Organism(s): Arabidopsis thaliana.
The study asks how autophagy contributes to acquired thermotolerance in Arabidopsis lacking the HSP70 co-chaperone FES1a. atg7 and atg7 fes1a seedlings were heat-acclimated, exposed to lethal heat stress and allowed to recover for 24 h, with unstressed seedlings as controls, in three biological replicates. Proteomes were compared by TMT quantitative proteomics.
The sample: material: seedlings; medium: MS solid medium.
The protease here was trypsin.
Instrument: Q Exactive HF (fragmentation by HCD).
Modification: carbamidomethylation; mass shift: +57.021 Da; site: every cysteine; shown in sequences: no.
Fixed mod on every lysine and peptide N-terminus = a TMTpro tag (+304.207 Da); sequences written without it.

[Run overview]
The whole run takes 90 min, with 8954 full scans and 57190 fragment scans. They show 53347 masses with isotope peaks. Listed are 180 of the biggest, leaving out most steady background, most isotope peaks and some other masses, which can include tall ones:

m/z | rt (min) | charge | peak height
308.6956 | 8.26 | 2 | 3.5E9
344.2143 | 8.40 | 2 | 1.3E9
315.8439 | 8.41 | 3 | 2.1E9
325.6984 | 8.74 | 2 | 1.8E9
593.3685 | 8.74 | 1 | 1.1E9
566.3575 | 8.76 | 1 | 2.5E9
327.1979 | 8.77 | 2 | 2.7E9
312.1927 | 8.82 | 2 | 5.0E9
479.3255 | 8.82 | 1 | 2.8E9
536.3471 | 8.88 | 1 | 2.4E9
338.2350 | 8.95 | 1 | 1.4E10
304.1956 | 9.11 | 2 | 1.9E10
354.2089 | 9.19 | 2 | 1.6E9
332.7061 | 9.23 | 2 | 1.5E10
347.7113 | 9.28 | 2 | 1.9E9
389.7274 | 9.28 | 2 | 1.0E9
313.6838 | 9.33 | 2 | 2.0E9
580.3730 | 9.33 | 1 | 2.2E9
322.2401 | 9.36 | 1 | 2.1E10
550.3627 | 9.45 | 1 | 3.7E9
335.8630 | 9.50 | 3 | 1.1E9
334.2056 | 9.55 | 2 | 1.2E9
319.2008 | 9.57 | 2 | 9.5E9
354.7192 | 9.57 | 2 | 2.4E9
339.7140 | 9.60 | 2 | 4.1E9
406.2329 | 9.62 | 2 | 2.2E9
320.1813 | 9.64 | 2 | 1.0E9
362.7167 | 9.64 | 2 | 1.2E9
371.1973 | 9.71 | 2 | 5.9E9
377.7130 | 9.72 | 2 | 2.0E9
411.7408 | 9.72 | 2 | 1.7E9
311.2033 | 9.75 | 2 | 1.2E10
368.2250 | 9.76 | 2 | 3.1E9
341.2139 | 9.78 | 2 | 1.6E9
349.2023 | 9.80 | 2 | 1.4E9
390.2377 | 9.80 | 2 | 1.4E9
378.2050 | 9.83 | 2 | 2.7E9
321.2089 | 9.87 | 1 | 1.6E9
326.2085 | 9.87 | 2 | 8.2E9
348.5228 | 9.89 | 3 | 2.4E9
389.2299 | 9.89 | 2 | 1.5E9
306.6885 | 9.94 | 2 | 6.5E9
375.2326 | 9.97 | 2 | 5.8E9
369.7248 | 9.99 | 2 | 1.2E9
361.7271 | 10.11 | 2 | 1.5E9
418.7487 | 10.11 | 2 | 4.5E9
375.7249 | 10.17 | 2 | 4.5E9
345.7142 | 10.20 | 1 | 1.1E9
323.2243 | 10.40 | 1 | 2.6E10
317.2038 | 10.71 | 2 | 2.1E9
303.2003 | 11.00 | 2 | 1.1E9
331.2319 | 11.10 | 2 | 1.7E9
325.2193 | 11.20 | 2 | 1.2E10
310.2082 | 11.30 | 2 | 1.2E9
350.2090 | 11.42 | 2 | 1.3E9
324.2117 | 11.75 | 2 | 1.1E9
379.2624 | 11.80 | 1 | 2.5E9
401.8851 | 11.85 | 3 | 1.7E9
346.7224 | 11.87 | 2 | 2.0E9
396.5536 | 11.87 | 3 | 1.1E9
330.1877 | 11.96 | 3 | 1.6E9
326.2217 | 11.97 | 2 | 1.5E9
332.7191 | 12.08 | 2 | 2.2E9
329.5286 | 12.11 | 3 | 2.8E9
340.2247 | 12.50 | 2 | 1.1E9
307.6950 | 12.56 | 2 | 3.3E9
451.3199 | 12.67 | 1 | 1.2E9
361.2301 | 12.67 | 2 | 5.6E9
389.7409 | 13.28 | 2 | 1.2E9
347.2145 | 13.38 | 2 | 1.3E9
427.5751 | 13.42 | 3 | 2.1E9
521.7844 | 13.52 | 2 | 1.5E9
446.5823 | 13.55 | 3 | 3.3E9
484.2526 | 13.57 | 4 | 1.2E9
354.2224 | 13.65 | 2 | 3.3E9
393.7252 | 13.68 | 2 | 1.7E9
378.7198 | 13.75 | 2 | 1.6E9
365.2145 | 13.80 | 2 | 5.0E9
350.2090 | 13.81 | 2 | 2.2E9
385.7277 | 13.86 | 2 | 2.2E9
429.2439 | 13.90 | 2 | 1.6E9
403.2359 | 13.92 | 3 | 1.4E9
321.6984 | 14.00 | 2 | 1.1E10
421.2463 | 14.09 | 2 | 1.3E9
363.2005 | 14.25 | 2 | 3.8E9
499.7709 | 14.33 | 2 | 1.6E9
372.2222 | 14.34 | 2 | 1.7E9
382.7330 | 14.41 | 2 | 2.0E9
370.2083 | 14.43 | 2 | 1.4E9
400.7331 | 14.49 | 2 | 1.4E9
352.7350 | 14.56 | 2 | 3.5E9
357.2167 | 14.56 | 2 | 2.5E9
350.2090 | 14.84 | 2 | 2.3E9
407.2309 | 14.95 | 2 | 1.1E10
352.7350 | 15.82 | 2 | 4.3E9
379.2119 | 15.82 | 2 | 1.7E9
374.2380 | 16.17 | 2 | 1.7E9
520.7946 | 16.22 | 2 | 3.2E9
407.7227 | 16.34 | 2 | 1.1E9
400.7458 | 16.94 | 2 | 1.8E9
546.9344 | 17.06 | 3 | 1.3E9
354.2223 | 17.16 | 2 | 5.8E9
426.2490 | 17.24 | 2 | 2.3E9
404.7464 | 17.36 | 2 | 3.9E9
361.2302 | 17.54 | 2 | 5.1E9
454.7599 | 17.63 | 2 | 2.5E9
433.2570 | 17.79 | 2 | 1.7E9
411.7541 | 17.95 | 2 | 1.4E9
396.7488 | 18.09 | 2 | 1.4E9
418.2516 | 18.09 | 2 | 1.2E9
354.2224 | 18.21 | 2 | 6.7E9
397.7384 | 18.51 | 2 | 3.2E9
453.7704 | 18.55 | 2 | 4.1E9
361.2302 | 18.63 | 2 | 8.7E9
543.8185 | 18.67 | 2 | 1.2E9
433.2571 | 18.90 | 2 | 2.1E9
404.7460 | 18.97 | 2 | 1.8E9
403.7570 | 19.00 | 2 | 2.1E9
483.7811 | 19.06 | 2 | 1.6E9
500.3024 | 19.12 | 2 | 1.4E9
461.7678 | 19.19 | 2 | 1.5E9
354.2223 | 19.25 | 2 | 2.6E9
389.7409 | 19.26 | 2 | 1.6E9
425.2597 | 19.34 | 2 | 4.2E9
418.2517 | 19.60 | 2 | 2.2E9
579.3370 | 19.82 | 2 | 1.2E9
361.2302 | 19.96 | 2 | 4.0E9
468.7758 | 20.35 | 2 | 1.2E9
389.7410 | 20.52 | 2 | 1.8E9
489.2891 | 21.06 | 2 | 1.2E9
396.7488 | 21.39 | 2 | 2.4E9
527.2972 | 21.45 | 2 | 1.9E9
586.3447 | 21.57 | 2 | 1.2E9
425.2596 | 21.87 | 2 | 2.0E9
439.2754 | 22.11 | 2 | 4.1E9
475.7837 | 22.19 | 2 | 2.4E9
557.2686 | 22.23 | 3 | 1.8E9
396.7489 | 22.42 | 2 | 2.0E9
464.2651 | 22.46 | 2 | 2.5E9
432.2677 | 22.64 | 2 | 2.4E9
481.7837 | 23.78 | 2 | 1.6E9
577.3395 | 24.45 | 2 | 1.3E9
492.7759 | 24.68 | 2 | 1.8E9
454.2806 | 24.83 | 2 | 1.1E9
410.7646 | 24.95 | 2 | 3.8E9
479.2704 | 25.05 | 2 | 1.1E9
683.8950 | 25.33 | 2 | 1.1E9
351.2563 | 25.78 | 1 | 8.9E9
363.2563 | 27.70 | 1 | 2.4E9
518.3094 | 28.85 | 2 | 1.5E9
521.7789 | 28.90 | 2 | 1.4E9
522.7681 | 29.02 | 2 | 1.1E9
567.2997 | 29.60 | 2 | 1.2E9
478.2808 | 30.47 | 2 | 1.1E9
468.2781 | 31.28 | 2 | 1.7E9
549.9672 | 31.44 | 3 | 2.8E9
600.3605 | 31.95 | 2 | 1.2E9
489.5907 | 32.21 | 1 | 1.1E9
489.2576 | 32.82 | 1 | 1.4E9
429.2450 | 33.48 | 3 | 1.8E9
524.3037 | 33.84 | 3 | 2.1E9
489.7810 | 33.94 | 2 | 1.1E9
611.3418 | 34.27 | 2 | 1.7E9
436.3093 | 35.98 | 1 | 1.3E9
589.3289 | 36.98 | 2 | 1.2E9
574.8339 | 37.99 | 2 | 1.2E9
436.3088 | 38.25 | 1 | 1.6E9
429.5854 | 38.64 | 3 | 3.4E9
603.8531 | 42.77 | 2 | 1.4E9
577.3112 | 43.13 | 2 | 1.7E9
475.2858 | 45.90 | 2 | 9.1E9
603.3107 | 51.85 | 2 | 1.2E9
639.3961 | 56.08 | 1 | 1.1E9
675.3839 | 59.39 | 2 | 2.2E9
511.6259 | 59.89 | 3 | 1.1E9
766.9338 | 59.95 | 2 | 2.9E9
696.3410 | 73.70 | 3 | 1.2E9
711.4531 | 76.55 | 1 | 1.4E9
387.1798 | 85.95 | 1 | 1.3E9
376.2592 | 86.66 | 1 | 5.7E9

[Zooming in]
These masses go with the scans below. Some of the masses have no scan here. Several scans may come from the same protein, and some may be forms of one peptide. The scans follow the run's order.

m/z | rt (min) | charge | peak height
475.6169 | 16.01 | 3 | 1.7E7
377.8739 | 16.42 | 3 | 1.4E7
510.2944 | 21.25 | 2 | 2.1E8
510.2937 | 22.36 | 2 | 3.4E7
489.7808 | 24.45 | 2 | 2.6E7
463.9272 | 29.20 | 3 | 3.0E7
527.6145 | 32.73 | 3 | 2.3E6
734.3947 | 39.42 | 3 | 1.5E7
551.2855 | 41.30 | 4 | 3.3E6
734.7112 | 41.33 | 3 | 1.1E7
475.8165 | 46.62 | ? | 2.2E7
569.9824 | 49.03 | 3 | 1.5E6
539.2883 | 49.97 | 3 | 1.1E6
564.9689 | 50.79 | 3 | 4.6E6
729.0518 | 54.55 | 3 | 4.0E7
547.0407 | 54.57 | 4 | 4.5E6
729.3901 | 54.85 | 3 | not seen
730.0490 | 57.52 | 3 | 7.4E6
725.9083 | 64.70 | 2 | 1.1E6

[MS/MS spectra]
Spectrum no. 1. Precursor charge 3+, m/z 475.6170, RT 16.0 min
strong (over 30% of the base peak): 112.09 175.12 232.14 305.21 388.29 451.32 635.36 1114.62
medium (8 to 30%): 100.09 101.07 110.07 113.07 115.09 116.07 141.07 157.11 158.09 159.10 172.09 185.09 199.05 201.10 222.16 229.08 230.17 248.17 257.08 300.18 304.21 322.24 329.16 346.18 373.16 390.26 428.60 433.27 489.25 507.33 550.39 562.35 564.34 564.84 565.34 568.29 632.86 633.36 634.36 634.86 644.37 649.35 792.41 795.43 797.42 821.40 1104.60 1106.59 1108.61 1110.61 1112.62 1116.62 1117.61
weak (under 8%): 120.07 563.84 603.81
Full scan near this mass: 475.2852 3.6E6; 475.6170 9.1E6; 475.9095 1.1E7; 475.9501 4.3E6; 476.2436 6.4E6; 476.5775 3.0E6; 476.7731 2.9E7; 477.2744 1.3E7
ID: unidentified

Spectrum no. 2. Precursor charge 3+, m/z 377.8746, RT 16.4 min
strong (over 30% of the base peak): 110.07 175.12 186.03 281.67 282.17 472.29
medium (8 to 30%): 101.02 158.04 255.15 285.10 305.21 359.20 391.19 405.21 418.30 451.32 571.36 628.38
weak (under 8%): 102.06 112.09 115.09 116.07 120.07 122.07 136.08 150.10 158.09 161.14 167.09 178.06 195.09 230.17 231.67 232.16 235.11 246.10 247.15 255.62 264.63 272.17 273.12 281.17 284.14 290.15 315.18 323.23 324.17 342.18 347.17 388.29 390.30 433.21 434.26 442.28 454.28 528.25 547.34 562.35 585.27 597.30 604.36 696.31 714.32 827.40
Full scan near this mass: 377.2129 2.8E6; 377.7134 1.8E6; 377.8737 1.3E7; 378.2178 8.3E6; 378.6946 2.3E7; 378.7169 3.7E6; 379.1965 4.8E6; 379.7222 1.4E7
ID: LEGHTDR, probability 99%
Protein: Protein CIA1 (CIA1, O80990)
Matched peaks:
y(1) +R	175.12
y(2) +D	290.15
y(3) +T	391.19
y(4) +H	528.25
y(4)++	264.63
y(5) +G	585.27
y(6) +E	714.32
b(1) +L	418.30
b(2) +E	547.34
b(3) +G	604.36
y(1)-NH3	158.09
y(2)-NH3	273.12
y(4)-H2O++	255.62
y(5)-H2O++	284.14
y(6)-H2O	696.31
a(1)	390.30
imm. E	102.06
imm. H	110.07
imm. R-NH3	112.09
tag ion	305.21

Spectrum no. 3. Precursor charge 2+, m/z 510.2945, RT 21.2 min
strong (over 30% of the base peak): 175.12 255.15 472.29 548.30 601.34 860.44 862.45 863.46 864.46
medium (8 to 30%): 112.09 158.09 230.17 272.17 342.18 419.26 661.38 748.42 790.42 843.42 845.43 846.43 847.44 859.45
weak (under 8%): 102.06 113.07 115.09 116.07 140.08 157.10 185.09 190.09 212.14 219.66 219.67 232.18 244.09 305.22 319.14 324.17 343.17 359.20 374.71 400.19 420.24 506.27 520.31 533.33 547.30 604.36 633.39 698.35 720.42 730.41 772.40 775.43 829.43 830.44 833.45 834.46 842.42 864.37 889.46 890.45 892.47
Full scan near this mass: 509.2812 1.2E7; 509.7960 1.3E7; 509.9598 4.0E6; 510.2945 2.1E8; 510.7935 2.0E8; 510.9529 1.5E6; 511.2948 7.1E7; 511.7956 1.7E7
ID: EGGISPR, probability 85%; or another sequence or form, probability 15%
Protein: Putative methyltransferase At1g22800, mitochondrial (At1g22800, O80543)
Matched peaks:
y(1) +R	175.12
y(2) +P	272.17
y(3) +S	359.20
y(4) +I	472.29
b(3) +EGG	548.30
b(4) +I	661.38
b(5) +S	748.42
y(1)-NH3	158.09
y(2)-NH3	255.15
y(3)-NH3	342.18
b(5)-H2O	730.41
a(3)	520.31
a(4)	633.39
a(5)	720.42
imm. E	102.06
imm. R-NH3	112.09
tag ion	305.22

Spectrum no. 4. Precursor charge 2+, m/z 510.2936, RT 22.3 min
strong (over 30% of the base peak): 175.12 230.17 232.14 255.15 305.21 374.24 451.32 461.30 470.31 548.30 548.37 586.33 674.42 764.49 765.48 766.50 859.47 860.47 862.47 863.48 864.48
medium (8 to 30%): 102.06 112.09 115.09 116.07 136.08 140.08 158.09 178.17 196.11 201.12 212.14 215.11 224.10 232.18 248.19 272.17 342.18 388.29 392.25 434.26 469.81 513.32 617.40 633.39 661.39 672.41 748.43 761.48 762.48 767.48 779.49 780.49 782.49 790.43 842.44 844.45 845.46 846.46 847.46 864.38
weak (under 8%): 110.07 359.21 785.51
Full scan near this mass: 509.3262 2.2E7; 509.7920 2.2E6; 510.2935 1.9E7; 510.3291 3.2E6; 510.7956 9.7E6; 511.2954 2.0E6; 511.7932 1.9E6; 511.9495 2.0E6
Same precursor as scan 3. The peaks in common include that scan's b(3), y(1), y(2) and y(3).
ID: EGGISPR, probability 98%
Protein: Putative methyltransferase At1g22800, mitochondrial (At1g22800, O80543)
Matched peaks:
y(1) +R	175.12
y(2) +P	272.17
y(3) +S	359.21
y(6) +GGI	586.33
b(1) +E	434.26
b(3) +GG	548.30
y(1)-NH3	158.09
y(2)-NH3	255.15
y(3)-NH3	342.18
imm. E	102.06
imm. R-NH3	112.09
tag ion	305.21

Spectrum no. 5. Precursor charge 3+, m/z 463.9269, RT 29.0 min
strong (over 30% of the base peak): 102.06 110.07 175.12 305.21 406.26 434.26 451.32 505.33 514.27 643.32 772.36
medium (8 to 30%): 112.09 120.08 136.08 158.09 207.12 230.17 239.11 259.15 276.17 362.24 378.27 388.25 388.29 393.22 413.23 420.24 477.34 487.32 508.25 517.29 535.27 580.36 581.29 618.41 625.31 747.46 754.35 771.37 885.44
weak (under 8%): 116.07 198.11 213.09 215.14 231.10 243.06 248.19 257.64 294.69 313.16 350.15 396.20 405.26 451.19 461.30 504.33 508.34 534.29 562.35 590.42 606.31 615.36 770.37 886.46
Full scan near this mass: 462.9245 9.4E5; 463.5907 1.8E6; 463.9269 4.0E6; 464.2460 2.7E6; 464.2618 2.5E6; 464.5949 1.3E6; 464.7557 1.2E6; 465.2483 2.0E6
ID: TVLEETHTR, probability 99%
Protein: Protein CIA1 (CIA1, O80990)
Matched peaks:
y(1) +R	175.12
y(2) +T	276.17
y(3) +H	413.23
y(3)++	207.12
y(4) +T	514.27
y(4)++	257.64
y(5) +E	643.32
y(6) +E	772.36
y(7) +L	885.44
b(1) +T	406.26
b(2) +V	505.33
b(3) +L	618.41
b(4) +E	747.46
y(1)-NH3	158.09
y(3)-NH3	396.20
y(3)-H2O++	198.11
y(5)-H2O	625.31
y(5)-H2O++	313.16
y(6)-H2O	754.35
b(2)-H2O	487.32
a(1)	378.27
a(2)	477.34
a(3)	590.42
int(ET-H2O)	213.09
int(ET)	231.10
int(TH)	239.11
imm. E	102.06
imm. H	110.07
imm. R-NH3	112.09
tag ion	305.21

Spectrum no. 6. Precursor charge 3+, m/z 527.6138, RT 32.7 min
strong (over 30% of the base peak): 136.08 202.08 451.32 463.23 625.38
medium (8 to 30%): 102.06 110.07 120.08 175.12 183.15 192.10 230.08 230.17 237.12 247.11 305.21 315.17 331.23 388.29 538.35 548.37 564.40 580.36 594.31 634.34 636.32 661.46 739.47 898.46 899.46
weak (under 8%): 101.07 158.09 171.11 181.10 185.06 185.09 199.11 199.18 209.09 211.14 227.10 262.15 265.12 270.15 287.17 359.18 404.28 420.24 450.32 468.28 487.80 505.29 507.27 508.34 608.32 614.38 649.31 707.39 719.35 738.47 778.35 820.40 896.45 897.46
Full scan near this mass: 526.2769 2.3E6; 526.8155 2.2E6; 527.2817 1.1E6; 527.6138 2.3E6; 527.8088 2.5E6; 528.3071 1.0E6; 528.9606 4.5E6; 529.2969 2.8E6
ID: DSETTYEK, probability 65%; or another sequence or form, probability 35%
Protein: Pentatricopeptide repeat-containing protein At1g10910, chloroplastic (At1g10910, Q0WVV0), if the peptide is right
Matched peaks:
y(1) +K	451.32
y(2) +E	580.36
b(1) +D	420.24
b(2) +S	507.27
b(3) +E	636.32
b(4)-H2O	719.35
b(5)-H2O	820.40
a(3)	608.32
imm. E	102.06
imm. Y	136.08
tag ion	305.21

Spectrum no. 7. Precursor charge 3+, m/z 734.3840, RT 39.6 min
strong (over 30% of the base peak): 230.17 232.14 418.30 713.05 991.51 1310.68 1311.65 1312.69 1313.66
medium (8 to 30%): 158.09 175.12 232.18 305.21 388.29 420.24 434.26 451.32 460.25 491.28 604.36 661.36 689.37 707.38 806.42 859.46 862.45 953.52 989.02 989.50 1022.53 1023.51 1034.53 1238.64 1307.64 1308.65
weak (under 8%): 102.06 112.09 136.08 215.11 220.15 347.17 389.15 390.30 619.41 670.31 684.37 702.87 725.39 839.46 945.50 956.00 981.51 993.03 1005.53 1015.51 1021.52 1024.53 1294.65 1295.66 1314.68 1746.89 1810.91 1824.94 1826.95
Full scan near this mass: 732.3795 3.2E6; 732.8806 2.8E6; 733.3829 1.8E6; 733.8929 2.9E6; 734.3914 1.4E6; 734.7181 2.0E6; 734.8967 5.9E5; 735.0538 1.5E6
ID: DAIEEM(ox)NGKELDGR, probability 99%
Protein: Glycine-rich RNA-binding protein 8 (RBG8, Q03251)
Matched peaks:
y(1) +R	175.12
y(2) +G	232.14
y(3) +D	347.17
y(4) +L	460.25
b(1) +D	420.24
b(2) +A	491.28
b(3) +I	604.36
b(5) +EE	862.45
y(1)-NH3	158.09
y(2)-NH3	215.11
precursor-CH4SO+++	713.05
imm. E	102.06
imm. R-NH3	112.09
tag ion	305.21

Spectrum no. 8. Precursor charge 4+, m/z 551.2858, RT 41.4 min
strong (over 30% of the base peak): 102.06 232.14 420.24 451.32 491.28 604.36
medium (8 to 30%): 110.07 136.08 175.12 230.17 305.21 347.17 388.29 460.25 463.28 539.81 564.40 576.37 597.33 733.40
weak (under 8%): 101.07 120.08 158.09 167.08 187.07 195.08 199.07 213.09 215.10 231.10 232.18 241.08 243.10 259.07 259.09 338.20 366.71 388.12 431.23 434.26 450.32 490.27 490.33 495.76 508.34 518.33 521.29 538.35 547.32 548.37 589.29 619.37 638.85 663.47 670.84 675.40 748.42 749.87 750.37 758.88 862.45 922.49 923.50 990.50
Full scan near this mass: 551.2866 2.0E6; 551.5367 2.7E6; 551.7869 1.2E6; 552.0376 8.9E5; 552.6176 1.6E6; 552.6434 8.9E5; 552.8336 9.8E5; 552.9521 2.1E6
Compared with scan 7, this peptide measures about 0.98 Da heavier. Recurring here: that scan's b(1), b(2), b(3), b(5), y(1), y(2), y(3) and y(4).
ID: DAIEEM(ox)N(deam)GKELDGR, probability 90%
Protein: Glycine-rich RNA-binding protein 8 (RBG8, Q03251)
Matched peaks:
y(1) +R	175.12
y(2) +G	232.14
y(3) +D	347.17
y(4) +L	460.25
y(5) +E	589.29
y(7)++ +GK	539.81
y(8)++ +N(deam)	597.33
y(9)++ +M(ox)	670.84
b(1) +D	420.24
b(2) +A	491.28
b(3) +I	604.36
b(4) +E	733.40
b(5) +E	862.45
y(1)-NH3	158.09
y(9)-CH4SO++	638.85
a(2)	463.28
a(3)	576.37
int(EE-CO)	231.10
int(EE-H2O)	241.08
int(EE)	259.09
int(GK)	490.33
int(GKE)	619.37
imm. E	102.06
tag ion	305.21

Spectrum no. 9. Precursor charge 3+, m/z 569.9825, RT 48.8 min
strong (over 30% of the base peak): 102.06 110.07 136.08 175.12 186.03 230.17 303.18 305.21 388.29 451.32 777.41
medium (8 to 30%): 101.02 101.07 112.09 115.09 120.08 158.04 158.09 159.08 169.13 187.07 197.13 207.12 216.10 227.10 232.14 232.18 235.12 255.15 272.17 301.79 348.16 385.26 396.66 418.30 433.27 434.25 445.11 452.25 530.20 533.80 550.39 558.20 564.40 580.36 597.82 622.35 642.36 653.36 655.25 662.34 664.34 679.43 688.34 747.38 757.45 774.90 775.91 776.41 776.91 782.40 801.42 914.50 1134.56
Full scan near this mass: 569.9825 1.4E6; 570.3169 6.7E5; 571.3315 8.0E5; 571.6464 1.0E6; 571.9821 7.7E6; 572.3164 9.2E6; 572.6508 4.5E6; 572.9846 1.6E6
ID: LRAEYEQELPR, probability 99%
Protein: Potassium transporter 3 (POT3, Q9FE38)
Matched peaks:
y(1) +R	175.12
y(2) +P	272.17
y(3) +L	385.26
y(5) +QE	642.36
b(1) +L	418.30
b(6)++	533.80
b(7)++ +Q	597.82
b(8)++ +E	662.34
y(1)-NH3	158.09
y(2)-NH3	255.15
b(4)-NH3	757.45
imm. Q	101.07
imm. E	102.06
imm. R-NH3	112.09
imm. Y	136.08
tag ion	305.21

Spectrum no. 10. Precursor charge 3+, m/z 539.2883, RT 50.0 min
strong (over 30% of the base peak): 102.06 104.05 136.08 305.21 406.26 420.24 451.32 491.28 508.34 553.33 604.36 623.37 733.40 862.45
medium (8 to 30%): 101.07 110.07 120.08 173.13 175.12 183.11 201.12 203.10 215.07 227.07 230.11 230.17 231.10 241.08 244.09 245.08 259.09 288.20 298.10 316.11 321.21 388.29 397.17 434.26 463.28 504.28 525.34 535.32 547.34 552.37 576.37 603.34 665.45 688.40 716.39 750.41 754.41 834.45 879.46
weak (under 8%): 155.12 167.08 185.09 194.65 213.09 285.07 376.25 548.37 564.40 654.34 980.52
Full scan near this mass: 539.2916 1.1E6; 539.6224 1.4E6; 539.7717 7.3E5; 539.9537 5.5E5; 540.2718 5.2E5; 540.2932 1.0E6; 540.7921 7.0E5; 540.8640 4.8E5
Compared with scan 8, this peptide measures about 586.27 Da lighter. Shared peaks include that scan's b(1), b(2), b(3), b(4) and b(5).
ID: DAIEEMN(deam)GK, probability 90%
Protein: Glycine-rich RNA-binding protein 8 (RBG8, Q03251)
Matched peaks:
y(1) +K	451.32
y(2) +G	508.34
y(3) +N(deam)	623.37
y(4) +M	754.41
b(1) +D	420.24
b(2) +A	491.28
b(3) +I	604.36
b(4) +E	733.40
b(5) +E	862.45
a(2)	463.28
a(3)	576.37
a(5)	834.45
imm. E	102.06
imm. M	104.05
tag ion	305.21

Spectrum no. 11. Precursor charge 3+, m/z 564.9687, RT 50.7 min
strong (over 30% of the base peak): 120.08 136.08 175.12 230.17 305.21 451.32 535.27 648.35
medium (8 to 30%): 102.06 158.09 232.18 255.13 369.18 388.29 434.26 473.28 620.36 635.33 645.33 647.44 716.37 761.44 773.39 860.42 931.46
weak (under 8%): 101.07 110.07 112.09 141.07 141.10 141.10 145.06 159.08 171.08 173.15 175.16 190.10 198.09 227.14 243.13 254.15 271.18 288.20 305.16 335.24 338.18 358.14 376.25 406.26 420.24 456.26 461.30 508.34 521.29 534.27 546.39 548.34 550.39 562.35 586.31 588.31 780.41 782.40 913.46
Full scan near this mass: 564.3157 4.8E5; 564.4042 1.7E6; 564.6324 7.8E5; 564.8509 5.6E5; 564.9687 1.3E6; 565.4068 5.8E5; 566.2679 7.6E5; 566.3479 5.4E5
ID: DDIIASGAGDNAIR via the M+1 peak, probability 99%
Protein: Protein CIA1 (CIA1, O80990)
Matched peaks:
y(1) +R	175.12
y(2) +I	288.20
y(4) +NA	473.28
y(5) +D	588.31
y(6) +G	645.33
y(7) +A	716.37
y(8) +G	773.39
y(9) +S	860.42
y(10) +A	931.46
b(1) +D	420.24
b(2) +D	535.27
b(3) +I	648.35
b(4) +I	761.44
y(1)-NH3	158.09
y(2)-NH3	271.18
y(4)-NH3	456.26
a(3)	620.36
int(AS-H2O)	141.07
int(SG)	145.06
int(AS)	159.08
int(AGDN)	358.14
imm. R-NH3	112.09
tag ion	305.21

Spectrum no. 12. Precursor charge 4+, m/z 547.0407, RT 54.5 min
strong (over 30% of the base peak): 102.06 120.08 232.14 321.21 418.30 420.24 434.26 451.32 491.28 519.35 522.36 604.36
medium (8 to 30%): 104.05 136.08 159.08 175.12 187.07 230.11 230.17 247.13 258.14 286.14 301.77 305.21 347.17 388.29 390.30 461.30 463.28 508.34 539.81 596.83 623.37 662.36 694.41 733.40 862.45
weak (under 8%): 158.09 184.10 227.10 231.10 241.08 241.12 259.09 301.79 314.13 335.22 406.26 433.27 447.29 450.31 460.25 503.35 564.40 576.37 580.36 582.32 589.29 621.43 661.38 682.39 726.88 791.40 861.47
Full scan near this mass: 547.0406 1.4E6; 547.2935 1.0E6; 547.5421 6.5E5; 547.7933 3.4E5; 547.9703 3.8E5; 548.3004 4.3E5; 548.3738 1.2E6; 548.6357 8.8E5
Relative to scan 7, this peptide measures about 16.00 Da lighter. The peaks in common include scan 7's b(1), b(2), b(3), b(5), y(1), y(2), y(3) and y(4).
ID: DAIEEMNGKELDGR, probability 99%
Protein: Glycine-rich RNA-binding protein 8 (RBG8, Q03251)
Matched peaks:
y(1) +R	175.12
y(2) +G	232.14
y(3) +D	347.17
y(4) +L	460.25
y(5) +E	589.29
y(7)++ +GK	539.81
y(8)++ +N	596.83
y(9)++ +M	662.36
y(10)++ +E	726.88
y(11)++ +E	791.40
b(1) +D	420.24
b(2) +A	491.28
b(3) +I	604.36
b(4) +E	733.40
b(5) +E	862.45
y(1)-NH3	158.09
a(2)	463.28
a(3)	576.37
int(LDG)	286.14
imm. E	102.06
imm. M	104.05
tag ion	305.21

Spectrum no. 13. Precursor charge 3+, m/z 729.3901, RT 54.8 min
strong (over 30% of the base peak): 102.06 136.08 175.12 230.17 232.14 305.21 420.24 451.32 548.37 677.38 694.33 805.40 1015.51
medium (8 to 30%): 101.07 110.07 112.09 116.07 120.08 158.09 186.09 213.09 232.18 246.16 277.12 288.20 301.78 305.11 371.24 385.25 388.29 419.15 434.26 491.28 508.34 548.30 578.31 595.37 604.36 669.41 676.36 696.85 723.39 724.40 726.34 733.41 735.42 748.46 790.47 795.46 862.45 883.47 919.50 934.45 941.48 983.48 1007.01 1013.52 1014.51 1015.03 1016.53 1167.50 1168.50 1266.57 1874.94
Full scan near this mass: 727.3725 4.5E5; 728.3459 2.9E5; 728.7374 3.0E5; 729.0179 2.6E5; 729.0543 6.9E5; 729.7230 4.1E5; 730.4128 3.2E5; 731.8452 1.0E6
ID: DAIEEMNGKELDGR via the M+1 peak, probability 98%
Protein: Glycine-rich RNA-binding protein 8 (RBG8, Q03251)
Matched peaks:
y(1) +R	175.12
y(2) +G	232.14
y(13)++	883.47
b(1) +D	420.24
b(2) +A	491.28
b(3) +I	604.36
b(4) +E	733.41
b(5) +E	862.45
y(1)-NH3	158.09
int(MNGK)	735.42
int(KELD)	790.47
imm. E	102.06
imm. R-NH3	112.09
tag ion	305.21

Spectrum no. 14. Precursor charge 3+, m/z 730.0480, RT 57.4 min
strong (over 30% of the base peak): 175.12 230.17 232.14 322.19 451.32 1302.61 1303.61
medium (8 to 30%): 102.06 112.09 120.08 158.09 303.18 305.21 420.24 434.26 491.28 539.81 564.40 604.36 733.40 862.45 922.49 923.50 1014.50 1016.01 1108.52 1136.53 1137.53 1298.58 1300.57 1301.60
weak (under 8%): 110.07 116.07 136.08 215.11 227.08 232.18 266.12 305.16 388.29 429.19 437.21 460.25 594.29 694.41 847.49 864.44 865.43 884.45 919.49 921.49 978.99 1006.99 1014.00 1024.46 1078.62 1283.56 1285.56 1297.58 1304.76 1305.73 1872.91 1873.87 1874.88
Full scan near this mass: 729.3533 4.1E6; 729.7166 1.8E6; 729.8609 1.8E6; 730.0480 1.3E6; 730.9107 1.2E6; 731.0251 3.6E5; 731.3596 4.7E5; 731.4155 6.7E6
ID: DAIEEMN(deam)GKELDGR via the M+2 peak, probability 90%
Protein: Glycine-rich RNA-binding protein 8 (RBG8, Q03251)
Matched peaks:
y(1) +R	175.12
y(2) +G	232.14
y(4) +LD	460.25
y(7) +GKE	1078.62
y(7)++	539.81
b(1) +D	420.24
b(2) +A	491.28
b(3) +I	604.36
b(4) +E	733.40
b(5) +E	862.45
b(7) +MN(deam)	1108.52
y(1)-NH3	158.09
y(2)-NH3	215.11
imm. E	102.06
imm. R-NH3	112.09
tag ion	305.21

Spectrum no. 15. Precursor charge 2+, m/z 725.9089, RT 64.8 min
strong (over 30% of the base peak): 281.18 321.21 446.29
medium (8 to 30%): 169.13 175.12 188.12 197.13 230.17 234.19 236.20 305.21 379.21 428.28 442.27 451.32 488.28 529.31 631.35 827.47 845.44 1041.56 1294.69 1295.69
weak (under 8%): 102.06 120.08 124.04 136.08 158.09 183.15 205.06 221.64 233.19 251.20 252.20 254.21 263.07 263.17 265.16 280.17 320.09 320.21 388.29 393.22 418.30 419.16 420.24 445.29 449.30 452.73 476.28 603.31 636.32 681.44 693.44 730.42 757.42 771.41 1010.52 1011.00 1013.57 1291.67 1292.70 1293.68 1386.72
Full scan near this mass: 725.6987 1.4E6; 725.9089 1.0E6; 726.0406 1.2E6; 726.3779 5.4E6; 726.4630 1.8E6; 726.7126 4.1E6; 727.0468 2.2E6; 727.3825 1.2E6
ID: LGEELEITSR, probability 55%; or another sequence or form, probability 45%
Protein: Acyl-coenzyme A thioesterase 13 (AT9943_LOCUS8023, A0A7G2EE05), if the peptide is right
Matched peaks:
y(1) +R	175.12
y(4) +ITS	476.28
b(1) +L	418.30
y(1)-NH3	158.09
imm. E	102.06
tag ion	305.21
Likely also present: HSIDM(ox)ETPVLEDALER [z=3] - y(4) 488.28, b(2) 529.31, y(5) 603.31, b(4) 757.42, y(7) 845.44, y(9) 1041.56

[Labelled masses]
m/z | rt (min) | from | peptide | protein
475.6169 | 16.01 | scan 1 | no label | -
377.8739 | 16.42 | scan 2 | LEGHTDR | CIA1
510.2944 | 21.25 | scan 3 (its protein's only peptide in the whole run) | EGGISPR | At1g22800 (rests on one peptide)
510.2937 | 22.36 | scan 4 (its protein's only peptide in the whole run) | EGGISPR | At1g22800 (rests on one peptide)
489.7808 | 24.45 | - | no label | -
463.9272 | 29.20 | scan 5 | TVLEETHTR | CIA1
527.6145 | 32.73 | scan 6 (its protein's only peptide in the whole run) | DSETTYEK (uncertain) | At1g10910, if the peptide is right (rests on one peptide)
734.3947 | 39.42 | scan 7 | DAIEEM(ox)NGKELDGR | RBG8
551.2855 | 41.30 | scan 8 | DAIEEM(ox)N(deam)GKELDGR | RBG8
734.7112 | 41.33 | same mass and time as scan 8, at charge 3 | DAIEEM(ox)N(deam)GKELDGR | RBG8
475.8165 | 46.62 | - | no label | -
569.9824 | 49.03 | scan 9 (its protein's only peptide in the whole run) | LRAEYEQELPR | POT3 (rests on one peptide)
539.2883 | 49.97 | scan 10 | DAIEEMN(deam)GK | RBG8
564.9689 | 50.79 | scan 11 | DDIIASGAGDNAIR via the M+1 peak | CIA1
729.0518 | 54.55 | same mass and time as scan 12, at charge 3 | DAIEEMNGKELDGR | RBG8
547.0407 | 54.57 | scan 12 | DAIEEMNGKELDGR | RBG8
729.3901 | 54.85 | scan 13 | DAIEEMNGKELDGR via the M+1 peak | RBG8
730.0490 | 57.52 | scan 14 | DAIEEMN(deam)GKELDGR via the M+2 peak | RBG8
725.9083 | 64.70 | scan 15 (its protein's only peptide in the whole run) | LGEELEITSR (uncertain) | Acyl-coenzyme A thioesterase 13 (A0A7G2EE05), if the peptide is right (rests on one peptide)

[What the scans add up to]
- Scans 2, 5 and 11: 3 peptides of Protein CIA1 (CIA1, O80990). These scans cover residues 16-22, 67-75 and 278-291 of its 352 residues.
- Scans 7, 8, 10, 12, 13 and 14: 2 peptides of Glycine-rich RNA-binding protein 8 (RBG8, Q03251). These scans cover residues 62-75 of its 169 residues.